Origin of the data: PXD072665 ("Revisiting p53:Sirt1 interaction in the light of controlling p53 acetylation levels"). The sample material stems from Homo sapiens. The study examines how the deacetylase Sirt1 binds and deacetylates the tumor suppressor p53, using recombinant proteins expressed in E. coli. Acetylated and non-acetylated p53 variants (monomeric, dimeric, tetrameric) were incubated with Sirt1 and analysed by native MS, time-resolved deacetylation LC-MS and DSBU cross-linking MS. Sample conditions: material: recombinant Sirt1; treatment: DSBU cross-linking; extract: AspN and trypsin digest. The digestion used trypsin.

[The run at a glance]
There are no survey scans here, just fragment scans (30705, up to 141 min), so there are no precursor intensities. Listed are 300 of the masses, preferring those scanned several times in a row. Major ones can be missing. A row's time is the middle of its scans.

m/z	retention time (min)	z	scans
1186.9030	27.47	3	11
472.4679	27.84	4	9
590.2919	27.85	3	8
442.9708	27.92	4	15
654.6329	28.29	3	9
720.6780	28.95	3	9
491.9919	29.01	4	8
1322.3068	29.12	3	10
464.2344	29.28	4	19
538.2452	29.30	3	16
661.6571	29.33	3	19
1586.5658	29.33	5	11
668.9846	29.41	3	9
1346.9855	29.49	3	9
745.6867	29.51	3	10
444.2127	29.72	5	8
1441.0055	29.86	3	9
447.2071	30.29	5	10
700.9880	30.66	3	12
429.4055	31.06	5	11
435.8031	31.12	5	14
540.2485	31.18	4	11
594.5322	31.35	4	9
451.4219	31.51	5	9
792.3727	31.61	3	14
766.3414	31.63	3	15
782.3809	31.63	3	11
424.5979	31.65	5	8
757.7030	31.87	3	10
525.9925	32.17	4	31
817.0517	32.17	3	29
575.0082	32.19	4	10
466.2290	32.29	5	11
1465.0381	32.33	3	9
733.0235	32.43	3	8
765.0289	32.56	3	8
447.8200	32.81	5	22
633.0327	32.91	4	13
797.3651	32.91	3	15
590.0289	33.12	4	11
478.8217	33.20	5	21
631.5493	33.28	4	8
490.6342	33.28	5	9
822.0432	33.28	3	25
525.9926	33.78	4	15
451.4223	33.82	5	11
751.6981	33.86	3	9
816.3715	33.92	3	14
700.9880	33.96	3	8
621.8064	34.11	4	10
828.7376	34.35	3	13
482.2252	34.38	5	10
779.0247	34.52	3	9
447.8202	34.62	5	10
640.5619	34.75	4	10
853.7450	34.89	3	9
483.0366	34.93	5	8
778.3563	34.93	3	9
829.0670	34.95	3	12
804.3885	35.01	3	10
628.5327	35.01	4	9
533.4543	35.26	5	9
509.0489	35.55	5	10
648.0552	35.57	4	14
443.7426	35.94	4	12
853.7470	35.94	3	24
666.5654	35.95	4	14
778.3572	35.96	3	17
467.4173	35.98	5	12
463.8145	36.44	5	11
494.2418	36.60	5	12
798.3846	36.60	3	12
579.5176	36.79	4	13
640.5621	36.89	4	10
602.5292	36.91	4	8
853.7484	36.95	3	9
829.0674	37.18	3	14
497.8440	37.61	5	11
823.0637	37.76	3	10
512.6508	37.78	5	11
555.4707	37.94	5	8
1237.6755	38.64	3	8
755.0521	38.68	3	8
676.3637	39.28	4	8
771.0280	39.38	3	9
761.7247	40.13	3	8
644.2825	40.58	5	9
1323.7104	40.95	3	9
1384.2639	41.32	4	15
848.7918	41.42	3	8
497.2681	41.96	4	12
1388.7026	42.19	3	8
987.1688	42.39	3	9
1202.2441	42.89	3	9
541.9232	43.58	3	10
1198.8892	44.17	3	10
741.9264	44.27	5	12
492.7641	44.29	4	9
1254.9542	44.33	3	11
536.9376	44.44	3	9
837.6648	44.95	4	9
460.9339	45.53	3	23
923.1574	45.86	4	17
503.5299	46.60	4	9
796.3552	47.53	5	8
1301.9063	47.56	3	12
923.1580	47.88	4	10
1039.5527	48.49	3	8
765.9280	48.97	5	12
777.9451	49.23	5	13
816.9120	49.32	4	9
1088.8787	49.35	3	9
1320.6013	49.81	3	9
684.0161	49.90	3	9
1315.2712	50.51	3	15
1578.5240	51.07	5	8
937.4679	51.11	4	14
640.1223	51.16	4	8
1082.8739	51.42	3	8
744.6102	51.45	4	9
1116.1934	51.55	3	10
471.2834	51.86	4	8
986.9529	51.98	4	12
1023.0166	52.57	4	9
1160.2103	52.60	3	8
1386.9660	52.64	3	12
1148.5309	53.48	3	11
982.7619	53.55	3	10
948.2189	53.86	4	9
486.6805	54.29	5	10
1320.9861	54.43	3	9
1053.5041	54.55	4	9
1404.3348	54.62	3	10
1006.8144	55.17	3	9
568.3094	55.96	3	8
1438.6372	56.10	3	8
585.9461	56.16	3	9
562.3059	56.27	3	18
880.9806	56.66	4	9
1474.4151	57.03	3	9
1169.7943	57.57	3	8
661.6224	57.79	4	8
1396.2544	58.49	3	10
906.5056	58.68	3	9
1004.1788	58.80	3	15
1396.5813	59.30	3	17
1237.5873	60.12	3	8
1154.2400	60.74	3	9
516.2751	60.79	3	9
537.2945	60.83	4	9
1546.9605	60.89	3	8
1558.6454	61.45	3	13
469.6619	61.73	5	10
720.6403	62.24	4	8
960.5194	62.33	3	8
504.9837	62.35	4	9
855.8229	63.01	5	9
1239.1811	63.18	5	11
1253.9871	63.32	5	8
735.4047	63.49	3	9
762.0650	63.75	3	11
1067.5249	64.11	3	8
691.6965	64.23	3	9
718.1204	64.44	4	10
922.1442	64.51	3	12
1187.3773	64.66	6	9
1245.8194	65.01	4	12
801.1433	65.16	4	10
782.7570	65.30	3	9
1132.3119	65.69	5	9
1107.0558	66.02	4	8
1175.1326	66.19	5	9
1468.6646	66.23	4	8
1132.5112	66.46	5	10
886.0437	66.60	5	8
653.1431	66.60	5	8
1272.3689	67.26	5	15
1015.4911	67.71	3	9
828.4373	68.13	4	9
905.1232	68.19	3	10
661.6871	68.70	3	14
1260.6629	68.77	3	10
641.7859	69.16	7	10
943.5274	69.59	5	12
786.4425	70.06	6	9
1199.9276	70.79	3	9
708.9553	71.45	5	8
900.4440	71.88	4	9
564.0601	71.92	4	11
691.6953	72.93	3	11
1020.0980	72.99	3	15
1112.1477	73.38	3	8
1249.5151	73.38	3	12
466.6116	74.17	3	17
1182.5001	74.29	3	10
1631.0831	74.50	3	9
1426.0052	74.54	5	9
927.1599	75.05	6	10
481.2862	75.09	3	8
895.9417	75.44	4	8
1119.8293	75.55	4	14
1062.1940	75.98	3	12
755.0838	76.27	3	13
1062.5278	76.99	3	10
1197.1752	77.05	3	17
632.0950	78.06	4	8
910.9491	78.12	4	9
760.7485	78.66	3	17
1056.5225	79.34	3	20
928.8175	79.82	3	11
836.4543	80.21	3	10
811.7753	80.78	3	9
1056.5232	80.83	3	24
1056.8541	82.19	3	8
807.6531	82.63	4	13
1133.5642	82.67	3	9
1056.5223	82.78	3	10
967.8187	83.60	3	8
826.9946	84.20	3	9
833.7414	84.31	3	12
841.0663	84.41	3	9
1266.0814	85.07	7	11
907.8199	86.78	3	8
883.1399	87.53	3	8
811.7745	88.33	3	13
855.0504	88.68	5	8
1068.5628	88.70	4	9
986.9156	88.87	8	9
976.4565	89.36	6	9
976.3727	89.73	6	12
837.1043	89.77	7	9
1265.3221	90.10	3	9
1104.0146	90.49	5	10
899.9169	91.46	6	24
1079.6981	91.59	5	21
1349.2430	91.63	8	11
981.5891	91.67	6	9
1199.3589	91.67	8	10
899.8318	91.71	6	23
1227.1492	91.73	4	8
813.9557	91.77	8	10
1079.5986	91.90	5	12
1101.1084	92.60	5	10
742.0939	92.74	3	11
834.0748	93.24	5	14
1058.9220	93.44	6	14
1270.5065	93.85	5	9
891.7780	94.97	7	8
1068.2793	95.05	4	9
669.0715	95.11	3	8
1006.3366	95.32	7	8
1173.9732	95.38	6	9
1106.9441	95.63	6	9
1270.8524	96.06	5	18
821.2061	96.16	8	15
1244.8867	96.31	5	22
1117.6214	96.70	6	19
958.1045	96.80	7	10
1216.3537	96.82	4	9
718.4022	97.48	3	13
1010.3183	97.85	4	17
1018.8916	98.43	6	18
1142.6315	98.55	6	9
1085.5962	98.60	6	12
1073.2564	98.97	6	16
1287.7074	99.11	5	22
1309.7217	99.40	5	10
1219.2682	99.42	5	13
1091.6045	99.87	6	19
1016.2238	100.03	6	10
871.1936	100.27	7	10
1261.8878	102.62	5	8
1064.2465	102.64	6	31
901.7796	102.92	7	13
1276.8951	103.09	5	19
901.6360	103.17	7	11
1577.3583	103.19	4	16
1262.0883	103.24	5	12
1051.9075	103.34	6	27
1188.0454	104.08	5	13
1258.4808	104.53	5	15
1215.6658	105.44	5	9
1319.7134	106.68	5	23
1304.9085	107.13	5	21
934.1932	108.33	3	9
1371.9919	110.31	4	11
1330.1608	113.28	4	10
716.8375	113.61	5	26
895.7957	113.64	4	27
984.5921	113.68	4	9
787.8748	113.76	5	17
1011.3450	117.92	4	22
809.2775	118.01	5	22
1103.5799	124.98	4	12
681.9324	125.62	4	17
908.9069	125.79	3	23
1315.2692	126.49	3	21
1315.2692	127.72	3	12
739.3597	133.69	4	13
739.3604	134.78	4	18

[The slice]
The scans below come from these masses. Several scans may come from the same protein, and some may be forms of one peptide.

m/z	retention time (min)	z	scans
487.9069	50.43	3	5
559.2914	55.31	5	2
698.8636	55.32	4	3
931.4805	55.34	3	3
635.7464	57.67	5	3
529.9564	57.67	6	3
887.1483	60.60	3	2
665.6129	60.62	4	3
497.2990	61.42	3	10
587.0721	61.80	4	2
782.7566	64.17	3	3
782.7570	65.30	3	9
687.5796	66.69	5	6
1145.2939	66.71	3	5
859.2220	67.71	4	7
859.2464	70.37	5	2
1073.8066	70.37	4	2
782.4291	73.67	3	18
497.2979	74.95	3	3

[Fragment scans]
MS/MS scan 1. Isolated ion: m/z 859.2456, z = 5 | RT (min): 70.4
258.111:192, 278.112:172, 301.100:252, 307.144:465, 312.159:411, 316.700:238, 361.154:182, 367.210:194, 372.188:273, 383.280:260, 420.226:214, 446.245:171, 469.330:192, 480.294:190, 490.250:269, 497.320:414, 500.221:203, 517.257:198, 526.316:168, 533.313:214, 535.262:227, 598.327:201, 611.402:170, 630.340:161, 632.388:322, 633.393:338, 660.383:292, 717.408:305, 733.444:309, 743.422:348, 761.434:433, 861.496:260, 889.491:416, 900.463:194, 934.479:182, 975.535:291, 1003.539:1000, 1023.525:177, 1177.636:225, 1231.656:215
Candidates:
  LLRNYTQNIDTLEQVAGIQRIIQC(cam)HGSFATASC(cam)LIC(cam)K (90%)
Source protein: NAD-dependent protein deacetylase sirtuin-1 (SIRT1, Q96EB6)
Explained peaks: int(EQ) (258.111) | int(NY) (278.112) | y2 (307.144) | int(SC(cam)L) (361.154) | b3 (383.280) | y3 (420.226) | b4-NH3 (480.294) | b4 (497.320) | y4 (533.313) | int(RNYT) (535.262) | a5 (632.388) | b5 (660.383) | b6-H2O (743.422) | b6 (761.434) | a7 (861.496) | b7 (889.491) | a8 (975.535) | b8 (1003.539) | b10 (1231.656)

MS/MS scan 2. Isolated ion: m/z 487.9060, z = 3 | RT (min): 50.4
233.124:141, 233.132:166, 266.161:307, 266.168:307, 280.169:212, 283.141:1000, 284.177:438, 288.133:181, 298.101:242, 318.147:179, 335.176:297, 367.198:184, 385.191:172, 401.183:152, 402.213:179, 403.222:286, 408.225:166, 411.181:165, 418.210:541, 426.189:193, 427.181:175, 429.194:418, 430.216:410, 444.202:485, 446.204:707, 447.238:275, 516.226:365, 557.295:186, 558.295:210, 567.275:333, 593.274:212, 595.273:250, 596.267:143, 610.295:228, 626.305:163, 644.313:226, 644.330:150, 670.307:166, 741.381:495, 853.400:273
Candidates:
  YPGQFQPSLC(cam)HK (98%)
Source protein: NAD-dependent protein deacetylase sirtuin-1 (SIRT1, Q96EB6)
Explained peaks: a2 (233.132) | y2-H2O (266.161) | int(PGQ) (283.141) | y2 (284.177) | b3 (318.147) | int(LC(cam)H) (411.181) | a4 (418.210) | y3-NH3 (427.181) | y3 (444.202) | b4 (446.204) | y4 (557.295) | b5 (593.274) | y5-H2O (626.305) | y5 (644.313) | y6 (741.381)

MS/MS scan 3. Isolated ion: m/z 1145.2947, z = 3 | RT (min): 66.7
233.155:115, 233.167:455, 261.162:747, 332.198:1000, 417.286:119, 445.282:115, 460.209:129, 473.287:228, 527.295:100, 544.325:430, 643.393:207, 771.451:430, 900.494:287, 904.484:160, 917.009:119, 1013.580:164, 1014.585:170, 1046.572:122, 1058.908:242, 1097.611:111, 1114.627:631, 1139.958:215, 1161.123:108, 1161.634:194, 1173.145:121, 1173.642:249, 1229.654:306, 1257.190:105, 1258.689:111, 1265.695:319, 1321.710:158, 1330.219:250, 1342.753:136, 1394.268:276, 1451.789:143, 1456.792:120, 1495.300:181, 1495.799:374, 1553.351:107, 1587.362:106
Candidates:
  FIALSDKEGKLLRNYTQNIDTLEQVAGIQR (99%)
Source protein: NAD-dependent protein deacetylase sirtuin-1 (SIRT1, Q96EB6)
Explained peaks: a2 (233.167) | b2 (261.162) | b3 (332.198) | a4 (417.286) | b4 (445.282) | int(SDKE) (460.209) | y4 (473.287) | y5-NH3 (527.295) | y5 (544.325) | y6 (643.393) | y7 (771.451) | y8 (900.494) | b8 (904.484) | b16-NH3^2 (917.009) | y9 (1013.580) | y9 M+1 (1014.585) | b18^2 (1046.572) | y10-NH3 (1097.611) | y10 (1114.627) | y20^2 (1173.145) | y20^2 M+1 (1173.642) | y11 (1229.654) | y22-NH3^2 (1257.190) | b22-H2O^2 (1258.689) | y22^2 (1265.695) | y23-NH3^2 (1321.710) | y23^2 (1330.219) | y12 (1342.753) | y24^2 (1394.268) | y25^2 (1451.789) | y13 (1456.792) | y26^2 (1495.300) | y26^2 M+1 (1495.799) | y28^2 (1587.362)

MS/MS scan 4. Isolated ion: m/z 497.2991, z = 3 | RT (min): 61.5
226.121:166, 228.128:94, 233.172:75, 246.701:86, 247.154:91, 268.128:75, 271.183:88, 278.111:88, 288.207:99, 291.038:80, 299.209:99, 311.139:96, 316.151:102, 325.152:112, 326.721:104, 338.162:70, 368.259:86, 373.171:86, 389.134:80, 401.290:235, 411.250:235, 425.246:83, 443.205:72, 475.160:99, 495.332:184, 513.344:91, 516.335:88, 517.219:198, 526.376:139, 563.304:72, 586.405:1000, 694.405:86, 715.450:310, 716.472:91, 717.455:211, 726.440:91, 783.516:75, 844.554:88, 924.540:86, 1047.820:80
Candidates:
  FIALSDKEGKLLR (90%)
Source protein: NAD-dependent protein deacetylase sirtuin-1 (SIRT1, Q96EB6)
Explained peaks: y2 (288.207) | int(GKL) (299.209) | int(LSD) (316.151) | int(DKE) (373.171) | y3 (401.290) | y5 (586.405) | y6 (715.450)

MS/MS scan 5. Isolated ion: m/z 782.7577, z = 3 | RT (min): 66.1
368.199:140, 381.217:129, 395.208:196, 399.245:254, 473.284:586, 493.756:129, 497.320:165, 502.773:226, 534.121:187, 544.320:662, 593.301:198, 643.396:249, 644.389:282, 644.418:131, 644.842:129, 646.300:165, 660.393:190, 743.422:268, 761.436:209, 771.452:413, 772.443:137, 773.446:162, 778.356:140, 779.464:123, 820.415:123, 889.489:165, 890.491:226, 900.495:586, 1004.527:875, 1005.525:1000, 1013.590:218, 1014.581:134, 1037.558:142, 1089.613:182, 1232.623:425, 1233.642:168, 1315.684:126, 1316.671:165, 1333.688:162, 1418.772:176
Compared with scan 3, the neutral mass is about 1087.61 Da lighter. The peaks in common include that scan's y4, y5, y6, y7, y8 and y9. Shifted by that mass, divided by the ion's charge: that scan's b18^2 to 502.773 (b8^2 here).
Candidates:
  LLRNYTQN(deam)IDTLEQVAGIQR (75%)
  LLRNYTQ(deam)NIDTLEQVAGIQR (25%)
Too few site-determining ions to place the modification firmly.
Source protein: NAD-dependent protein deacetylase sirtuin-1 (SIRT1, Q96EB6)
Explained peaks (first sequence): b6^2 (381.217) | y3-NH3 (399.245) | y4 (473.284) | b8-H2O^2 (493.756) | b4 (497.320) | b8^2 (502.773) | y5 (544.320) | y6 (643.396) | b5 (660.393) | b6-H2O (743.422) | b6 (761.436) | y7 (771.452) | b7 (889.489) | y8 (900.495) | b8 (1004.527) | b8 M+1 (1005.525) | y9 (1013.590) | b10 (1232.623) | b11-H2O (1315.684) | b11-NH3 (1316.671) | b11 (1333.688)

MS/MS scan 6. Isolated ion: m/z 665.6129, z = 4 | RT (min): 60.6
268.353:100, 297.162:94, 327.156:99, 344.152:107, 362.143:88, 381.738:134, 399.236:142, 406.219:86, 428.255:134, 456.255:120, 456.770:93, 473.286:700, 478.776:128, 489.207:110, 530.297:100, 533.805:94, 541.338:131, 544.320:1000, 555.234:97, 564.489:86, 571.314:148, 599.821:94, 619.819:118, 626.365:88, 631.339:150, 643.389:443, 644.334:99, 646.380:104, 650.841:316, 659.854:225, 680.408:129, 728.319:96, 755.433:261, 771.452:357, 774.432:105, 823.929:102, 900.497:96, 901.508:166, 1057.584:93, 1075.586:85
Relative to scan 3, this peptide measures about 774.44 Da lighter. Shared peaks include that scan's y4, y5, y6, y7 and y8.
Candidates:
  EGKLLRNYTQNIDTLEQVAGIQR (90%)
Source protein: NAD-dependent protein deacetylase sirtuin-1 (SIRT1, Q96EB6)
Explained peaks: b3-H2O (297.162) | y3-NH3 (399.236) | b4 (428.255) | y4-NH3 (456.255) | y4 (473.286) | b8-H2O^2 (478.776) | b5 (541.338) | y5 (544.320) | y6-NH3 (626.365) | y6 (643.389) | b11-NH3^2 (650.841) | b6-NH3 (680.408) | y7 (771.452) | b14^2 (823.929) | y8 (900.497) | b9-H2O (1057.584) | b9 (1075.586)

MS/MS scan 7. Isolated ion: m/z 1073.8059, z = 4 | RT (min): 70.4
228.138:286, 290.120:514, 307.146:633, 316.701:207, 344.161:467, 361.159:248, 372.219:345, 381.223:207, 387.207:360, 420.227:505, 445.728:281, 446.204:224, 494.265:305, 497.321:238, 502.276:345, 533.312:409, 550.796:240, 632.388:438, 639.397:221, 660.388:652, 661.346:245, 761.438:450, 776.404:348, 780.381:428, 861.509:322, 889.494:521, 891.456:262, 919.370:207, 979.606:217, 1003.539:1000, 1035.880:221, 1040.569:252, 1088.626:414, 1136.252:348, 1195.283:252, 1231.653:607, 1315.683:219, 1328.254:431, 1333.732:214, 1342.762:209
Same neutral mass as scan 1, at another charge and at about the same time. Recurring here: that scan's b5, b6, b7, b8, b10, y2, y3 and y4.
Candidates:
  LLRNYTQNIDTLEQVAGIQRIIQC(cam)HGSFATASC(cam)LIC(cam)K (90%)
Source protein: NAD-dependent protein deacetylase sirtuin-1 (SIRT1, Q96EB6)
Explained peaks: int(NI) (228.138) | y2-NH3 (290.120) | y2 (307.146) | int(TQN) (344.161) | int(SC(cam)L) (361.159) | b6-H2O^2 (372.219) | b6^2 (381.223) | int(C(cam)LI) (387.207) | y3 (420.227) | b4 (497.321) | b8^2 (502.276) | y4 (533.312) | a5 (632.388) | b5 (660.388) | b6 (761.438) | y6 (780.381) | b7 (889.494) | b8 (1003.539) | b10 (1231.653) | b11-NH3 (1315.683)

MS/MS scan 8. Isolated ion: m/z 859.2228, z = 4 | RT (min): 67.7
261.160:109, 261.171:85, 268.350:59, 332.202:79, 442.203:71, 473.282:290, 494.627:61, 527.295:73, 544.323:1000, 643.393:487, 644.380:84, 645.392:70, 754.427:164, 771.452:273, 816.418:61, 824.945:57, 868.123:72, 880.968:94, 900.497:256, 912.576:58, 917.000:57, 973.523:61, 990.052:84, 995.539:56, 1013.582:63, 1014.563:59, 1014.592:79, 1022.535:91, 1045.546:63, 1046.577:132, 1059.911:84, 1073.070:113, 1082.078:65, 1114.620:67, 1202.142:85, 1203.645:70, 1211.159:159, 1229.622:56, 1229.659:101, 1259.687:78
Same neutral mass as scan 3, in a different charge state. Recurring here: scan 3's y4, y5, y6, y7, y8, y9, y10 and y11.
Candidates:
  FIALSDKEGKLLRNYTQNIDTLEQVAGIQR (90%)
Source protein: NAD-dependent protein deacetylase sirtuin-1 (SIRT1, Q96EB6)
Explained peaks: b2 (261.160) | b3 (332.202) | y4 (473.282) | y5-NH3 (527.295) | y5 (544.323) | y6 (643.393) | y7-NH3 (754.427) | y7 (771.452) | y8 (900.497) | b16-NH3^2 (917.000) | y9 (1013.582) | y9 M+1 (1014.592) | b18^2 (1046.577) | y10 (1114.620) | b21-H2O^2 (1202.142) | b21^2 (1211.159) | y11 (1229.659)

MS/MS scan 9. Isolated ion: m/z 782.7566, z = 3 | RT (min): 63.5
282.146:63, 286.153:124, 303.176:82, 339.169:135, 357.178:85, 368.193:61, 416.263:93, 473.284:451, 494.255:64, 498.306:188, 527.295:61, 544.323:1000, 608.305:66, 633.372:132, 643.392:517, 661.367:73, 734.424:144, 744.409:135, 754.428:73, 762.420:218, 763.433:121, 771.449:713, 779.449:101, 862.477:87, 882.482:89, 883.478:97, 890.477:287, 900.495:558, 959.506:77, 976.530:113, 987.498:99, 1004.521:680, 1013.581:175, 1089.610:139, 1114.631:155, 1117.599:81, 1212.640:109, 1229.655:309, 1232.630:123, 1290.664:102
Relative to scan 6, this peptide measures about 313.17 Da lighter. The peaks in common include that scan's y4, y5, y6, y7 and y8. Shifted by that mass: scan 6's b9 to 762.420 (b6 here).
Candidates:
  LLRN(deam)YTQNIDTLEQVAGIQR (95%)
Source protein: NAD-dependent protein deacetylase sirtuin-1 (SIRT1, Q96EB6)
Explained peaks: y2-NH3 (286.153) | y2 (303.176) | int(EQV-H2O) (339.169) | int(EQV) (357.178) | y3 (416.263) | y4 (473.284) | b8-NH3^2 (494.255) | b4 (498.306) | y5-NH3 (527.295) | y5 (544.323) | b10-NH3^2 (608.305) | a5 (633.372) | y6 (643.392) | b5 (661.367) | a6 (734.424) | b6-H2O (744.409) | y7-NH3 (754.428) | b6 (762.420) | y7 (771.449) | a7 (862.477) | y8-H2O (882.482) | y8-NH3 (883.478) | b7 (890.477) | y8 (900.495) | a8 (976.530) | b8-NH3 (987.498) | b8 (1004.521) | y9 (1013.581) | a9 (1089.610) | y10 (1114.631) | b9 (1117.599) | y11-NH3 (1212.640) | y11 (1229.655) | b10 (1232.630)

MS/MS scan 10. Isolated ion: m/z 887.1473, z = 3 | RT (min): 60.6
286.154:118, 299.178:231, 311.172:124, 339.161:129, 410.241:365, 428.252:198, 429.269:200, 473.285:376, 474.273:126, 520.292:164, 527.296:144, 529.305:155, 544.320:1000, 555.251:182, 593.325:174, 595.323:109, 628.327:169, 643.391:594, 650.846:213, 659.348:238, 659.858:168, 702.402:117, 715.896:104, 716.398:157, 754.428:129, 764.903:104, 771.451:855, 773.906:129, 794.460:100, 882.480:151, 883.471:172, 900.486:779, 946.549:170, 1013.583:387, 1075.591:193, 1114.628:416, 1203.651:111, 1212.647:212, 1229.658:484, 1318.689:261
Same neutral mass as scan 6, at another charge and at about the same time. Recurring here: that scan's b4, b9, y4, y5, y6, y7 and y8.
Candidates:
  EGKLLRNYTQNIDTLEQVAGIQR (99%)
Source protein: NAD-dependent protein deacetylase sirtuin-1 (SIRT1, Q96EB6)
Explained peaks: y2-NH3 (286.154) | b4-H2O (410.241) | b4 (428.252) | y4 (473.285) | y5-NH3 (527.296) | y5 (544.320) | b10-H2O^2 (593.325) | y6 (643.391) | b11-NH3^2 (650.846) | b11^2 (659.348) | b12^2 (715.896) | b12^2 M+1 (716.398) | y7-NH3 (754.428) | b13-NH3^2 (764.903) | y7 (771.451) | b7-NH3 (794.460) | y8-H2O (882.480) | y8-NH3 (883.471) | y8 (900.486) | y9 (1013.583) | b9 (1075.591) | y10 (1114.628) | b10 (1203.651) | y11 (1229.658)

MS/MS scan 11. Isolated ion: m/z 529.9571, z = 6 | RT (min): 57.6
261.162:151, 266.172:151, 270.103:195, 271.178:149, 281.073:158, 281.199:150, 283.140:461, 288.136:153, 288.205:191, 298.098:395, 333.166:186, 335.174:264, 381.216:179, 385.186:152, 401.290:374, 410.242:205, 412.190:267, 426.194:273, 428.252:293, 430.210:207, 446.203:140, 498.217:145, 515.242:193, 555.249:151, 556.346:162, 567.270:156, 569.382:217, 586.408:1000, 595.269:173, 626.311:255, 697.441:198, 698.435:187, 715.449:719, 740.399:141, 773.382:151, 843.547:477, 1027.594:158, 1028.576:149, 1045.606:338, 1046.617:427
Relative to scan 4, the neutral mass is about 1684.82 Da heavier. The peaks in common include that scan's y2, y3, y5 and y6.
Candidates:
  EIYPGQFQPSLC(cam)HKFIALSDKEGKLLR (60%)
  something else (40%)
Source protein: NAD-dependent protein deacetylase sirtuin-1 (SIRT1, Q96EB6), if the peptide is right
Explained peaks: y2-NH3 (271.178) | int(PGQ) (283.140) | y2 (288.205) | y3 (401.290) | int(C(cam)HK) (426.194) | int(EGKL) (428.252) | int(PGQF) (430.210) | int(YPGQ) (446.203) | int(SLC(cam)H) (498.217) | y5-NH3 (569.382) | y5 (586.408) | int(PSLC(cam)H) (595.269) | y6-H2O (697.441) | y6 (715.449) | y7 (843.547) | y9-H2O (1027.594) | y9-NH3 (1028.576) | y9 (1045.606) | y9 M+1 (1046.617)

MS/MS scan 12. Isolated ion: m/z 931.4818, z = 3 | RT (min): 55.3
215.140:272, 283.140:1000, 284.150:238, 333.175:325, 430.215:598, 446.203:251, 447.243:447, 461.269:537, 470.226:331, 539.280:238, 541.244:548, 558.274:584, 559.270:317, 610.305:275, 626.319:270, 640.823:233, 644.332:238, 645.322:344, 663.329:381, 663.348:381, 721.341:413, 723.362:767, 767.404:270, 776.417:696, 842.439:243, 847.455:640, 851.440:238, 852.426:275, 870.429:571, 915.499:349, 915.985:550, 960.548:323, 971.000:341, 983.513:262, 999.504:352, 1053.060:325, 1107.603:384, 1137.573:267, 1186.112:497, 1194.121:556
Candidates:
  EIYPGQFQPSLC(cam)HKFIALSDKEGK (90%)
Source protein: NAD-dependent protein deacetylase sirtuin-1 (SIRT1, Q96EB6)
Explained peaks: a2 (215.140) | int(PGQ) (283.140) | y3 (333.175) | int(YPGQ) (446.203) | y4 (461.269) | int(LC(cam)HK) (539.280) | y5-NH3 (559.270) | y6-H2O (645.322) | y6 (663.329) | int(PSLC(cam)HK) (723.362) | y7 (776.417) | y8 (847.455) | y16^2 (915.499) | y9 (960.548) | y17-NH3^2 (971.000) | y18^2 (1053.060) | y10 (1107.603) | y21^2 (1194.121)

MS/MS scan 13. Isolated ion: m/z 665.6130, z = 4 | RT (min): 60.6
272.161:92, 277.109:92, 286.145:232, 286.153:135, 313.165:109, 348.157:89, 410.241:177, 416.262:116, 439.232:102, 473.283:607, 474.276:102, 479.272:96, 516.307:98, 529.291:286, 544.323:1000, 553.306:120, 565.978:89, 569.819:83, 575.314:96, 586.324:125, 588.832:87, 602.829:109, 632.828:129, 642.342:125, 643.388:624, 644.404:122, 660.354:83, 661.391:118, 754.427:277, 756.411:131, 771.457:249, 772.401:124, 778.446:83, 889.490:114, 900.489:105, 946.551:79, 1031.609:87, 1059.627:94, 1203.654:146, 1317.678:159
The same precursor as scan 6 and at about the same time. Recurring here: that scan's y4, y5, y6, y7 and y8.
Candidates:
  EGKLLRNYTQNIDTLEQVAGIQR (90%)
Source protein: NAD-dependent protein deacetylase sirtuin-1 (SIRT1, Q96EB6)
Explained peaks: y2-NH3 (286.153) | b4-H2O (410.241) | y3 (416.262) | y4 (473.283) | b9-H2O^2 (529.291) | y5 (544.323) | y6 (643.388) | y7-NH3 (754.427) | y7 (771.457) | y8 (900.489) | b10 (1203.654) | b11 (1317.678)

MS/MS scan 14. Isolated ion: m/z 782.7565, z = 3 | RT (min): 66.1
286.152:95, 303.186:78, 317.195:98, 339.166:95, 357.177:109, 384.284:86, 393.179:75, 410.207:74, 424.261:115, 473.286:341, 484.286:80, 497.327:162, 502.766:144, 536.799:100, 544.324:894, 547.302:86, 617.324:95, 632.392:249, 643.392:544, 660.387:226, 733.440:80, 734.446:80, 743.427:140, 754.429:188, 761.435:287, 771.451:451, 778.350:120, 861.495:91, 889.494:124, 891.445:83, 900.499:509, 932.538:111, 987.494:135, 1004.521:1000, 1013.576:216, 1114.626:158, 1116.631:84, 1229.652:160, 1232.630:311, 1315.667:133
The same precursor as scan 9, but 3 min later. A modification may sit on another residue here, which would move the fragments between the two sites. Shared peaks include that scan's y4, y5, y6, y7, y8, y9, y10 and y11.
Candidates:
  LLRNYTQN(deam)IDTLEQVAGIQR (95%)
Source protein: NAD-dependent protein deacetylase sirtuin-1 (SIRT1, Q96EB6)
Explained peaks: y2-NH3 (286.152) | int(QN(deam)I) (357.177) | int(YTQ) (393.179) | y4 (473.286) | b4 (497.327) | b8^2 (502.766) | y5 (544.324) | int(LRNY) (547.302) | a5 (632.392) | y6 (643.392) | b5 (660.387) | a6 (733.440) | b6-H2O (743.427) | y7-NH3 (754.429) | b6 (761.435) | y7 (771.451) | a7 (861.495) | b7 (889.494) | y8 (900.499) | b8-NH3 (987.494) | b8 (1004.521) | y9 (1013.576) | y10 (1114.626) | y11 (1229.652) | b10 (1232.630) | b11-H2O (1315.667)

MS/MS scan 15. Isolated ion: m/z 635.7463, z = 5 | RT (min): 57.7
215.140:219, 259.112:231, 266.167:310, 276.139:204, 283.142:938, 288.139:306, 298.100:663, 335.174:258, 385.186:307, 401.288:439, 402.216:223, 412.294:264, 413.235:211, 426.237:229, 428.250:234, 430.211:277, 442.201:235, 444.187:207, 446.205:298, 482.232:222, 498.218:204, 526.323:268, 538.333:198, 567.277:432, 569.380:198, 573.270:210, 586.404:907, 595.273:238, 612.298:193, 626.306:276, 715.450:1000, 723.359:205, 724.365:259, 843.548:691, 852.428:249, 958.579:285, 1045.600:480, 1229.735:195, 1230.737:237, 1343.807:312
Against scan 12, the neutral mass is about 382.27 Da heavier. Shifted by that mass: scan 12's y3 to 715.450 (y6 here), y4 to 843.548 (y7 here), y6 to 1045.600 (y9 here), y8 to 1229.735 (y11 here).
Candidates:
  EIYPGQFQPSLC(cam)HKFIALSDKEGKLLR (90%)
Source protein: NAD-dependent protein deacetylase sirtuin-1 (SIRT1, Q96EB6)
Explained peaks: a2 (215.140) | int(PGQ) (283.142) | y3 (401.288) | int(GKLL) (412.294) | int(HKF) (413.235) | int(QPSL) (426.237) | int(EGKL) (428.250) | int(PGQF) (430.211) | int(YPGQ) (446.205) | int(SLC(cam)H) (498.218) | y5-NH3 (569.380) | y5 (586.404) | int(PSLC(cam)H) (595.273) | y6 (715.450) | y7 (843.548) | y8 (958.579) | y9 (1045.600) | y11 (1229.735) | y11 M+1 (1230.737)

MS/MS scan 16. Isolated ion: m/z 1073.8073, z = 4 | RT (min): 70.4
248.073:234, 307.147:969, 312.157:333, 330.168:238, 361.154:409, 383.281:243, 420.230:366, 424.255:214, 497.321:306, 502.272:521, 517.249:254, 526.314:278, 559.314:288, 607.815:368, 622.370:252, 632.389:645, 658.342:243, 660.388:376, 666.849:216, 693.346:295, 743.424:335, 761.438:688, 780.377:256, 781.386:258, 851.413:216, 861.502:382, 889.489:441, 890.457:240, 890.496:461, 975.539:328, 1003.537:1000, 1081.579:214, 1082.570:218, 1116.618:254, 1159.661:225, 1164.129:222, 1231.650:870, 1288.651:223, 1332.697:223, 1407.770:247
Same precursor as scan 7 and at about the same time. Recurring here: that scan's b6, b7, b8, b8^2, b10, y2, y3 and y6.
Candidates:
  LLRNYTQNIDTLEQVAGIQRIIQC(cam)HGSFATASC(cam)LIC(cam)K (90%)
Source protein: NAD-dependent protein deacetylase sirtuin-1 (SIRT1, Q96EB6)
Explained peaks: int(SC(cam)) (248.073) | y2 (307.147) | int(IDT-H2O) (312.157) | int(IDT) (330.168) | int(SC(cam)L) (361.154) | b3 (383.281) | y3 (420.230) | b4 (497.321) | b8^2 (502.272) | b10-NH3^2 (607.815) | a5 (632.389) | b11-NH3^2 (658.342) | b5 (660.388) | b11^2 (666.849) | y5 (693.346) | b6-H2O (743.424) | b6 (761.438) | y6 (780.377) | y6 M+1 (781.386) | y7 (851.413) | a7 (861.502) | b7 (889.489) | b7 M+1 (890.496) | a8 (975.539) | b8 (1003.537) | b9 (1116.618) | b20^2 (1164.129) | b10 (1231.650) | b11 (1332.697)

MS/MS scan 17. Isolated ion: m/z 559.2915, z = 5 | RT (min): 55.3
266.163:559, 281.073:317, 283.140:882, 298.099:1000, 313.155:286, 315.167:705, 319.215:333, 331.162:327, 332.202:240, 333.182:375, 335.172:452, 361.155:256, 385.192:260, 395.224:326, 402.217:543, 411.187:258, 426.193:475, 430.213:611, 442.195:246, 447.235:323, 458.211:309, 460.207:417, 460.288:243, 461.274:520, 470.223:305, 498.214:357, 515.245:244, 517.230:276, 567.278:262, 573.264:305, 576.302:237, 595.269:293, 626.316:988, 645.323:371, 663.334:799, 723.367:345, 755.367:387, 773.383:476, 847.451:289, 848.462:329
Same neutral mass as scan 12, in a different charge state and at about the same time. Shared peaks include that scan's y3, y4, y6 and y8.
Candidates:
  EIYPGQFQPSLC(cam)HKFIALSDKEGK (60%)
  something else (40%)
Source protein: NAD-dependent protein deacetylase sirtuin-1 (SIRT1, Q96EB6), if the peptide is right
Explained peaks: y3-H2O (315.167) | y3 (333.182) | y4 (461.274) | y5 (576.302) | y6-H2O (645.323) | y6 (663.334) | y8 (847.451)

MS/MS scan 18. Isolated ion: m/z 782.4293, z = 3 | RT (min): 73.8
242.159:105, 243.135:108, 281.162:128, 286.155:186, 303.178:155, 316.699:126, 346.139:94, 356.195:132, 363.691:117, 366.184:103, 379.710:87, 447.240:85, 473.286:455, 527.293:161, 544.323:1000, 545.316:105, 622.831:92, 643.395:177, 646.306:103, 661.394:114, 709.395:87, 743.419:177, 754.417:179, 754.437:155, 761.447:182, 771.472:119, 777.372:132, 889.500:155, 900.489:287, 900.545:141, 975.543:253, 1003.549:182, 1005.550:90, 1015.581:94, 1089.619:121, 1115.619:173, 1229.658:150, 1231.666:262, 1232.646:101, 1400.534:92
Relative to scan 14, the neutral mass is about 0.98 Da lighter. The peaks in common include scan 14's b6, b7, y4, y5, y6, y8 and y11. Moved by the same mass: that scan's b8 to 1003.549, b10 to 1231.666.
Candidates:
  LLRNYTQNIDTLEQVAGIQR (90%)
Source protein: NAD-dependent protein deacetylase sirtuin-1 (SIRT1, Q96EB6)
Explained peaks: int(LE) (243.135) | y2-NH3 (286.155) | y2 (303.178) | int(QNI) (356.195) | y4 (473.286) | y5-NH3 (527.293) | y5 (544.323) | y6 (643.395) | b6-H2O (743.419) | y7-NH3 (754.417) | b6 (761.447) | b7 (889.500) | y8 (900.489) | a8 (975.543) | b8 (1003.549) | y11 (1229.658) | b10 (1231.666)

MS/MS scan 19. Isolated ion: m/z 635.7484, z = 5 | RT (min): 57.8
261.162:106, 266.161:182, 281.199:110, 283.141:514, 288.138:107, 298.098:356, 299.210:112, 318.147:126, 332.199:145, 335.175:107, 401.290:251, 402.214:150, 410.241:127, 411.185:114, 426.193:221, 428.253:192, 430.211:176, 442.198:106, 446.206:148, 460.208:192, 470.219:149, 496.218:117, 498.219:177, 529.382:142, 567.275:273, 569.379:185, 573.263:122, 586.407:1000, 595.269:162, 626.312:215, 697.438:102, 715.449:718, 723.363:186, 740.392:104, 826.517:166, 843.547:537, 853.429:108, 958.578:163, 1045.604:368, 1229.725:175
The same precursor as scan 15 and at about the same time. Recurring here: scan 15's y3, y5, y6, y7, y8, y9 and y11.
Candidates:
  EIYPGQFQPSLC(cam)HKFIALSDKEGKLLR (90%)
Source protein: NAD-dependent protein deacetylase sirtuin-1 (SIRT1, Q96EB6)
Explained peaks: int(FI) (261.162) | int(HK) (266.161) | int(PGQ) (283.141) | int(C(cam)H) (298.098) | int(GKL) (299.210) | int(YPG) (318.147) | int(FIA) (332.199) | y3 (401.290) | int(LC(cam)H) (411.185) | int(C(cam)HK) (426.193) | int(EGKL) (428.253) | int(PGQF) (430.211) | int(YPGQ) (446.206) | int(SDKE) (460.208) | int(SLC(cam)H) (498.219) | y4 (529.382) | y5-NH3 (569.379) | int(C(cam)HKF) (573.263) | y5 (586.407) | int(PSLC(cam)H) (595.269) | y6-H2O (697.438) | y6 (715.449) | int(PSLC(cam)HK) (723.363) | y7-NH3 (826.517) | y7 (843.547) | y8 (958.578) | y9 (1045.604) | y11 (1229.725)

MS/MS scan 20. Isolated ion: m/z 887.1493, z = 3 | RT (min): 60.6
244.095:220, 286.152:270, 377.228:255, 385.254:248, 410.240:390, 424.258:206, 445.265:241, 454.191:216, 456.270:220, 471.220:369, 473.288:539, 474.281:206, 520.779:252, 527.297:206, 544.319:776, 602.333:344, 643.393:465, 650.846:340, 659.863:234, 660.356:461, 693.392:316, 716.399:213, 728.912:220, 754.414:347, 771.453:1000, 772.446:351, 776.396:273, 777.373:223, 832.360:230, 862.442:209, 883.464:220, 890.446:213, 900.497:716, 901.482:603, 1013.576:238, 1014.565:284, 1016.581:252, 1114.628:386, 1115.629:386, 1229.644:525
The same neutral mass as scan 13, at another charge and at about the same time. Recurring here: that scan's y4, y5, y6, y7 and y8.
Candidates:
  EGKLLRNYTQNIDTLEQVAGIQR (90%)
Source protein: NAD-dependent protein deacetylase sirtuin-1 (SIRT1, Q96EB6)
Explained peaks: y2-NH3 (286.152) | b4-H2O (410.240) | int(QNID) (471.220) | y4 (473.288) | y5-NH3 (527.297) | y5 (544.319) | b10^2 (602.333) | y6 (643.393) | b11-NH3^2 (650.846) | y7 (771.453) | y8-NH3 (883.464) | y8 (900.497) | y9 (1013.576) | y10 (1114.628) | y10 M+1 (1115.629) | y11 (1229.644)

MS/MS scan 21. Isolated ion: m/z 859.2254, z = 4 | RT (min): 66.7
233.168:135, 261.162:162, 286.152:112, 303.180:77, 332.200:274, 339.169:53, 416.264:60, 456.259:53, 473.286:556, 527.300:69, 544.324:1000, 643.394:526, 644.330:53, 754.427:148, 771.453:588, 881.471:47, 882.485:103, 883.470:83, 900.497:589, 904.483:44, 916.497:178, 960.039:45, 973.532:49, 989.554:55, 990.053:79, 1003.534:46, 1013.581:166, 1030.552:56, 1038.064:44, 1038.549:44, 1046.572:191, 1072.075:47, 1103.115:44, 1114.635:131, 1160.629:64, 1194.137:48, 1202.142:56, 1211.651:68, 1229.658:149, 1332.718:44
Same neutral mass as scan 3, in a different charge state and at about the same time. Shared peaks include that scan's y4, y5, y6, y7, y8, y9, y10 and y11.
Candidates:
  FIALSDKEGKLLRNYTQNIDTLEQVAGIQR (99%)
Source protein: NAD-dependent protein deacetylase sirtuin-1 (SIRT1, Q96EB6)
Explained peaks: a2 (233.168) | b2 (261.162) | y2-NH3 (286.152) | y2 (303.180) | b3 (332.200) | y3 (416.264) | y4-NH3 (456.259) | y4 (473.286) | y5-NH3 (527.300) | y5 (544.324) | y6 (643.394) | y7-NH3 (754.427) | y7 (771.453) | y8-H2O (882.485) | y8-NH3 (883.470) | y8 (900.497) | b8 (904.483) | b17^2 (989.554) | b17^2 M+1 (990.053) | y9 (1013.581) | b18-NH3^2 (1038.064) | b18^2 (1046.572) | b19^2 (1103.115) | y10 (1114.635) | b20^2 (1160.629) | b21-H2O^2 (1202.142) | y11-H2O (1211.651) | y11 (1229.658)

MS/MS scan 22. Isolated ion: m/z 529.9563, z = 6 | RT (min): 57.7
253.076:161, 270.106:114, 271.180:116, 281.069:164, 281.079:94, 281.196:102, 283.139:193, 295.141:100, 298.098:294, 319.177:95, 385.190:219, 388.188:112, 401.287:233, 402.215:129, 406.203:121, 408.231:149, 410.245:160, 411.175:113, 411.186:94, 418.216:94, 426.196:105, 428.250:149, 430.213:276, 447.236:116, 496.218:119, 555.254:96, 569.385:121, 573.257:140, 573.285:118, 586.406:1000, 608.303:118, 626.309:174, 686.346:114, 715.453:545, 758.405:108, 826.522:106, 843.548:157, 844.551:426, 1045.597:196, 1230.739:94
Same neutral mass as scan 15, at another charge and at about the same time. Recurring here: that scan's y3, y5, y6, y7 and y9.
Candidates:
  EIYPGQFQPSLC(cam)HKFIALSDKEGKLLR (60%)
  something else (40%)
Source protein: NAD-dependent protein deacetylase sirtuin-1 (SIRT1, Q96EB6), if the peptide is right
Explained peaks: y2-NH3 (271.180) | b3-H2O (388.188) | y3 (401.287) | b3 (406.203) | int(LC(cam)H) (411.186) | int(C(cam)HK) (426.196) | int(EGKL) (428.250) | int(PGQF) (430.213) | y5-NH3 (569.385) | y5 (586.406) | y6 (715.453) | y7-NH3 (826.522) | y7 (843.548) | y9 (1045.597)

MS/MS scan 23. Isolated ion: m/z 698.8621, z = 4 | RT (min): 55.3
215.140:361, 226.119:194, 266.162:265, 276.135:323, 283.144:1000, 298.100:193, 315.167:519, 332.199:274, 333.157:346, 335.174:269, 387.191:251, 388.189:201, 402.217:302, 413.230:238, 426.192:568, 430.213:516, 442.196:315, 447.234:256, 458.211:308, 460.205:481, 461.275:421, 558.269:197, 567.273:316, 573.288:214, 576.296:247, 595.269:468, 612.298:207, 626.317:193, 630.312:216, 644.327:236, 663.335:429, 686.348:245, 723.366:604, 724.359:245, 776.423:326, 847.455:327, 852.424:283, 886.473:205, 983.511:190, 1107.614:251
Same neutral mass as scan 12, at another charge and at about the same time. The peaks in common include that scan's y4, y6, y7, y8 and y10.
Candidates:
  EIYPGQFQPSLC(cam)HKFIALSDKEGK (90%)
Source protein: NAD-dependent protein deacetylase sirtuin-1 (SIRT1, Q96EB6)
Explained peaks: a2 (215.140) | int(PGQ) (283.144) | y3-H2O (315.167) | int(FIA) (332.199) | int(GQF) (333.157) | int(ALSD) (387.191) | b3-H2O (388.189) | int(HKF) (413.230) | int(C(cam)HK) (426.192) | int(PGQF) (430.213) | int(PSLC(cam)) (458.211) | int(SDKE) (460.205) | y4 (461.275) | int(PGQFQ) (558.269) | y5 (576.296) | int(PSLC(cam)H) (595.269) | y6 (663.335) | int(PSLC(cam)HK) (723.366) | y7 (776.423) | y8 (847.455) | y10 (1107.614)

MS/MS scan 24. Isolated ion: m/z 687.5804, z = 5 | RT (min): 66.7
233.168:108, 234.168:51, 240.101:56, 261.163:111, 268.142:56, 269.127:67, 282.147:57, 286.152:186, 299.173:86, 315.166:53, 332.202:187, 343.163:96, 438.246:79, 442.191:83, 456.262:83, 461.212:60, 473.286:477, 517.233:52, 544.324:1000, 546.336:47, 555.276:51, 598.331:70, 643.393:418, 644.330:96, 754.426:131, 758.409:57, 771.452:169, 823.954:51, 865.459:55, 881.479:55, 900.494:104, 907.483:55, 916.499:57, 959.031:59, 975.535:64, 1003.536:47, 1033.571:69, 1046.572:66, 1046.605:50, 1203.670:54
Same neutral mass as scan 3, at another charge and at about the same time. The peaks in common include that scan's b2, b3, b18^2, y4, y5, y6, y7 and y8.
Candidates:
  FIALSDKEGKLLRNYTQNIDTLEQVAGIQR (90%)
Source protein: NAD-dependent protein deacetylase sirtuin-1 (SIRT1, Q96EB6)
Explained peaks: a2 (233.168) | b2 (261.163) | y2-NH3 (286.152) | int(QVA) (299.173) | int(KEG) (315.166) | b3 (332.202) | int(NID) (343.163) | y4-NH3 (456.262) | y4 (473.286) | y5 (544.324) | y6 (643.393) | y7-NH3 (754.426) | b7-NH3 (758.409) | y7 (771.452) | y8 (900.494) | b18^2 (1046.572)

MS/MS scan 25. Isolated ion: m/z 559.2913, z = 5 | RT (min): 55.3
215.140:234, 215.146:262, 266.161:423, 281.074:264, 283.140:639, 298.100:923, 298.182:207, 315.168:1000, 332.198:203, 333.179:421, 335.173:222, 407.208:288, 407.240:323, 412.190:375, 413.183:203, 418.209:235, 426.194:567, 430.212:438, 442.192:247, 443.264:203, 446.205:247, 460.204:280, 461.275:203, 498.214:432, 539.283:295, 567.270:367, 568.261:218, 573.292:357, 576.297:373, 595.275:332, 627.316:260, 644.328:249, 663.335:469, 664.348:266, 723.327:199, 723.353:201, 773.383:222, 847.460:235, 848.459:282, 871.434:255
The same neutral mass as scan 23, in a different charge state and at about the same time. Recurring here: scan 23's y4, y5, y6 and y8.
Candidates:
  EIYPGQFQPSLC(cam)HKFIALSDKEGK (60%)
  something else (40%)
Source protein: NAD-dependent protein deacetylase sirtuin-1 (SIRT1, Q96EB6), if the peptide is right
Explained peaks: a2 (215.140) | int(PGQ) (283.140) | y3-H2O (315.168) | int(FIA) (332.198) | y3 (333.179) | int(C(cam)HK) (426.194) | int(PGQF) (430.212) | y4-H2O (443.264) | int(YPGQ) (446.205) | int(SDKE) (460.204) | y4 (461.275) | int(SLC(cam)H) (498.214) | int(LC(cam)HK) (539.283) | y5 (576.297) | y6 (663.335) | y8 (847.460)

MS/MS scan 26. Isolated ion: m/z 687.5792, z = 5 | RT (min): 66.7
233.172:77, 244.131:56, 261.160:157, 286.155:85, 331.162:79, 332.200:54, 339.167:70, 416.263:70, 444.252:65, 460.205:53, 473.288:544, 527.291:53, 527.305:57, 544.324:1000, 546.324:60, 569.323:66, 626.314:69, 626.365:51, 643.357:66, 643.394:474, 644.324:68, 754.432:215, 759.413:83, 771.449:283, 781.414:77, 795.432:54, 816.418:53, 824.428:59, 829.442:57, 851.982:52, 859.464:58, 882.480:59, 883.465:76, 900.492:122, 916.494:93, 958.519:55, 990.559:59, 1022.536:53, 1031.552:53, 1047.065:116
The same neutral mass as scan 8, at another charge. Shared peaks include scan 8's b2, b3, y4, y5, y6, y7 and y8.
Candidates:
  FIALSDKEGKLLRNYTQNIDTLEQVAGIQR (90%)
Source protein: NAD-dependent protein deacetylase sirtuin-1 (SIRT1, Q96EB6)
Explained peaks: int(DK) (244.131) | b2 (261.160) | y2-NH3 (286.155) | int(SDK) (331.162) | b3 (332.200) | y3 (416.263) | int(SDKE) (460.205) | y4 (473.288) | y5-NH3 (527.291) | y5 (544.324) | y6-NH3 (626.365) | y6 (643.394) | y7-NH3 (754.432) | y7 (771.449) | y8-H2O (882.480) | y8-NH3 (883.465) | y8 (900.492) | b16-H2O^2 (916.494)

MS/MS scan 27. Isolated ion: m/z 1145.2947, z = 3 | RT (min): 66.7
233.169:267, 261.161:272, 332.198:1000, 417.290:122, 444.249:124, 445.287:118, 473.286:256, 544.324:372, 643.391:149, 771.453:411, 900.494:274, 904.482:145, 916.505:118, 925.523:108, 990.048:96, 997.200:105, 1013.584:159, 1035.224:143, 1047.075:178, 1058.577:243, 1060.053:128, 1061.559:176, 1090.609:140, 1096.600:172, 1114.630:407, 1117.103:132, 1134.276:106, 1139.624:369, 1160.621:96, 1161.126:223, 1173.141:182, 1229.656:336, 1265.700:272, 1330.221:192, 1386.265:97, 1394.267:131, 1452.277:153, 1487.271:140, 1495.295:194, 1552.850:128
The same precursor as scan 3 and at about the same time. The peaks in common include scan 3's y9, y10, y11, y20^2, y22^2, y23^2, y24^2 and y26^2.
Candidates:
  FIALSDKEGKLLRNYTQNIDTLEQVAGIQR (99%)
Source protein: NAD-dependent protein deacetylase sirtuin-1 (SIRT1, Q96EB6)
Explained peaks: a2 (233.169) | b2 (261.161) | b3 (332.198) | a4 (417.290) | int(LSDK) (444.249) | b4 (445.287) | y4 (473.286) | y5 (544.324) | y6 (643.391) | y7 (771.453) | y8 (900.494) | b8 (904.482) | b16-H2O^2 (916.505) | b16^2 (925.523) | y9 (1013.584) | y28^3 (1058.577) | y18^2 (1060.053) | y10 (1114.630) | p-NH3^3 (1139.624) | b20^2 (1160.621) | b20^2 M+1 (1161.126) | y20^2 (1173.141) | y11 (1229.656) | y22^2 (1265.700) | y23^2 (1330.221) | y24^2 (1394.267) | y26^2 (1495.295)

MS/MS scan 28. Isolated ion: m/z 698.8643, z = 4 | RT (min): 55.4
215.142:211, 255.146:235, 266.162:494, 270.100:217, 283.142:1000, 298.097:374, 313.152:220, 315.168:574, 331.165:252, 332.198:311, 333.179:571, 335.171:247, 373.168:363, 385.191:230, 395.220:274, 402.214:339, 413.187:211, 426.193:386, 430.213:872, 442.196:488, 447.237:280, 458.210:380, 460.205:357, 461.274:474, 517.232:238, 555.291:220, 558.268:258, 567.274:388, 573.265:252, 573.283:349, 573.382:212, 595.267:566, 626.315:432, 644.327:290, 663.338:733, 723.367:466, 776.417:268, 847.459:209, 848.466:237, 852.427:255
Same neutral mass as scan 12, in a different charge state and at about the same time. Shared peaks include that scan's y3, y4, y6, y7 and y8.
Candidates:
  EIYPGQFQPSLC(cam)HKFIALSDKEGK (60%)
  something else (40%)
Source protein: NAD-dependent protein deacetylase sirtuin-1 (SIRT1, Q96EB6), if the peptide is right
Explained peaks: a2 (215.142) | int(PGQ) (283.142) | int(QPS) (313.152) | y3-H2O (315.168) | int(SDK) (331.165) | int(FIA) (332.198) | y3 (333.179) | int(C(cam)HK) (426.193) | int(PGQF) (430.213) | int(PSLC(cam)) (458.210) | int(SDKE) (460.205) | y4 (461.274) | int(PGQFQ) (558.268) | int(C(cam)HKF) (573.265) | int(PSLC(cam)H) (595.267) | y6 (663.338) | int(PSLC(cam)HK) (723.367) | y7 (776.417) | y8 (847.459)

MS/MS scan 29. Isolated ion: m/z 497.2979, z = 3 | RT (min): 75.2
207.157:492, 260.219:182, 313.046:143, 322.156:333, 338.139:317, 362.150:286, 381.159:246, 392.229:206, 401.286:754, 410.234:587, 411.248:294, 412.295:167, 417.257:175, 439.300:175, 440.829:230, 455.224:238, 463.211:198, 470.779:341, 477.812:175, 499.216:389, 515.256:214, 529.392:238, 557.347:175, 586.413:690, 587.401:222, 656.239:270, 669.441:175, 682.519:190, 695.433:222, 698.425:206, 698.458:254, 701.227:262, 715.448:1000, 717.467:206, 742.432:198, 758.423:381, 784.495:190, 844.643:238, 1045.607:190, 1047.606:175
Same precursor as scan 4, but 14 min later. The peaks in common include that scan's y3, y5 and y6.
Candidates:
  FIALSDKEGKLLR (90%)
Source protein: NAD-dependent protein deacetylase sirtuin-1 (SIRT1, Q96EB6)
Explained peaks: y3 (401.286) | int(GKLL) (412.295) | y8-H2O^2 (470.779) | y4 (529.392) | y5 (586.413) | y6-NH3 (698.425) | y6 (715.448) | b7-NH3 (758.423) | y9 (1045.607)

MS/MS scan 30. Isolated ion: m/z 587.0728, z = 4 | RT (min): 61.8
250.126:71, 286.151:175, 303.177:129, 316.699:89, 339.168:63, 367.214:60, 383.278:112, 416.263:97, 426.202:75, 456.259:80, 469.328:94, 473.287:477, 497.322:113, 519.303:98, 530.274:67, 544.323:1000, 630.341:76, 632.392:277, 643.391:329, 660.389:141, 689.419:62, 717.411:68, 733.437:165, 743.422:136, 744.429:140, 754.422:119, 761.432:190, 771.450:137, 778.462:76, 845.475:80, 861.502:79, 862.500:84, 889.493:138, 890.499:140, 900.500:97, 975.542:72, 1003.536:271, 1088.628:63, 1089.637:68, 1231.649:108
Same neutral mass as scan 18, in a different charge state, but 12 min earlier. Recurring here: scan 18's b7, b8, b10, y2, y4, y5, y6 and y8.
Candidates:
  LLRNYTQNIDTLEQVAGIQR (99%)
Source protein: NAD-dependent protein deacetylase sirtuin-1 (SIRT1, Q96EB6)
Explained peaks: y2-NH3 (286.151) | y2 (303.177) | b3 (383.278) | y3 (416.263) | y4-NH3 (456.259) | a4 (469.328) | y4 (473.287) | b4 (497.322) | y5 (544.323) | a5 (632.392) | y6 (643.391) | b5 (660.389) | a6 (733.437) | b6-H2O (743.422) | y7-NH3 (754.422) | b6 (761.432) | y7 (771.450) | a7 (861.502) | a7 M+1 (862.500) | b7 (889.493) | b7 M+1 (890.499) | y8 (900.500) | a8 (975.542) | b8 (1003.536) | b10 (1231.649)

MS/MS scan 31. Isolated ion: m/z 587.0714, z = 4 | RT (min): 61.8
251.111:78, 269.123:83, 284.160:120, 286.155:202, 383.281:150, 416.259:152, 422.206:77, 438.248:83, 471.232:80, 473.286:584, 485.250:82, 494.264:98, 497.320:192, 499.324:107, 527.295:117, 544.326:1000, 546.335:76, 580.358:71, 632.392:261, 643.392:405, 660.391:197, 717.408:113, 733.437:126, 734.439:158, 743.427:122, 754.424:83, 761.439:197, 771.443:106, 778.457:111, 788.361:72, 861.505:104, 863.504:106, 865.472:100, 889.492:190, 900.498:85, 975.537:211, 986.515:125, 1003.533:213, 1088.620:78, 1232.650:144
Same precursor as scan 30 and at about the same time. Recurring here: that scan's b7, b8, y3, y4, y5, y6, y7 and y8.
Candidates:
  LLRNYTQNIDTLEQVAGIQR (99%)
Source protein: NAD-dependent protein deacetylase sirtuin-1 (SIRT1, Q96EB6)
Explained peaks: y2-NH3 (286.155) | b3 (383.281) | y3 (416.259) | y4 (473.286) | b4 (497.320) | y5-NH3 (527.295) | y5 (544.326) | a5 (632.392) | y6 (643.392) | b5 (660.391) | a6 (733.437) | b6-H2O (743.427) | y7-NH3 (754.424) | b6 (761.439) | y7 (771.443) | b7 (889.492) | y8 (900.498) | a8 (975.537) | b8-NH3 (986.515) | b8 (1003.533)

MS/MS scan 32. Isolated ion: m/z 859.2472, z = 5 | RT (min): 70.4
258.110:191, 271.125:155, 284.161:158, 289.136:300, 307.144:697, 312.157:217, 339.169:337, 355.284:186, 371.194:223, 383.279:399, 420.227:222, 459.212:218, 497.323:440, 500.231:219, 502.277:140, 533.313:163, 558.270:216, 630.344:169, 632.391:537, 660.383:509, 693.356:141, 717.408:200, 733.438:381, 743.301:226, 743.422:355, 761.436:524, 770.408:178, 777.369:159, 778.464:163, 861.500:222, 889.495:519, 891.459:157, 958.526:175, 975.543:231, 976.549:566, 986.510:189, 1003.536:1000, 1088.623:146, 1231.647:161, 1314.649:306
Same neutral mass as scan 16, at another charge and at about the same time. Recurring here: scan 16's b6, b7, b8, b8^2, b10, y2, y3 and y5.
Candidates:
  LLRNYTQNIDTLEQVAGIQRIIQC(cam)HGSFATASC(cam)LIC(cam)K (90%)
Source protein: NAD-dependent protein deacetylase sirtuin-1 (SIRT1, Q96EB6)
Explained peaks: int(EQ) (258.110) | y2-H2O (289.136) | y2 (307.144) | a3 (355.284) | int(LEQ) (371.194) | b3 (383.279) | y3 (420.227) | int(DTLE) (459.212) | b4 (497.323) | b8^2 (502.277) | y4 (533.313) | a5 (632.391) | b5 (660.383) | y5 (693.356) | a6 (733.438) | b6-H2O (743.422) | b6 (761.436) | a7 (861.500) | b7 (889.495) | a8 (975.543) | b8-NH3 (986.510) | b8 (1003.536) | b10 (1231.647)

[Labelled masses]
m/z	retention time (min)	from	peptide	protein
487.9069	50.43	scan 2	YPGQFQPSLC(cam)HK	SIRT1
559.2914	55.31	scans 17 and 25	EIYPGQFQPSLC(cam)HKFIALSDKEGK (uncertain)	SIRT1, if the peptide is right
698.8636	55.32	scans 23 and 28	EIYPGQFQPSLC(cam)HKFIALSDKEGK	SIRT1
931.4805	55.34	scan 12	EIYPGQFQPSLC(cam)HKFIALSDKEGK	SIRT1
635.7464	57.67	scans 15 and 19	EIYPGQFQPSLC(cam)HKFIALSDKEGKLLR	SIRT1
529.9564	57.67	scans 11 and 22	EIYPGQFQPSLC(cam)HKFIALSDKEGKLLR (uncertain)	SIRT1, if the peptide is right
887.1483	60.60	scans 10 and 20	EGKLLRNYTQNIDTLEQVAGIQR	SIRT1
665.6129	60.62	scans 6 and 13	EGKLLRNYTQNIDTLEQVAGIQR	SIRT1
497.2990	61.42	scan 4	FIALSDKEGKLLR	SIRT1
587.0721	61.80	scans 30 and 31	LLRNYTQNIDTLEQVAGIQR	SIRT1
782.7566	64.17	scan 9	LLRN(deam)YTQNIDTLEQVAGIQR	SIRT1
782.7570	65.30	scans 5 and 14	LLRNYTQN(deam)IDTLEQVAGIQR	SIRT1
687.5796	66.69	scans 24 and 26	FIALSDKEGKLLRNYTQNIDTLEQVAGIQR	SIRT1
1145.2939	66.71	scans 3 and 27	FIALSDKEGKLLRNYTQNIDTLEQVAGIQR	SIRT1
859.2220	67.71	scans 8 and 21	FIALSDKEGKLLRNYTQNIDTLEQVAGIQR	SIRT1
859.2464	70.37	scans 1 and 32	LLRNYTQNIDTLEQVAGIQRIIQC(cam)HGSFATASC(cam)LIC(cam)K	SIRT1
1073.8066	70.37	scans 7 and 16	LLRNYTQNIDTLEQVAGIQRIIQC(cam)HGSFATASC(cam)LIC(cam)K	SIRT1
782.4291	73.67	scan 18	LLRNYTQNIDTLEQVAGIQR	SIRT1
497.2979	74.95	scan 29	FIALSDKEGKLLR	SIRT1

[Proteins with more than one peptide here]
- Scans 1, 2, 3, 4, 5, 6, 7, 8, 9, 10, 12, 13, 14, 15, 16, 18, 19, 20, 21, 23, 24, 26, 27, 29, 30, 31 and 32: 8 peptides of NAD-dependent protein deacetylase sirtuin-1 (SIRT1, Q96EB6). These scans cover residues 315-375 of its 747 residues. Scans 11, 17, 22, 25 and 28 may belong here too.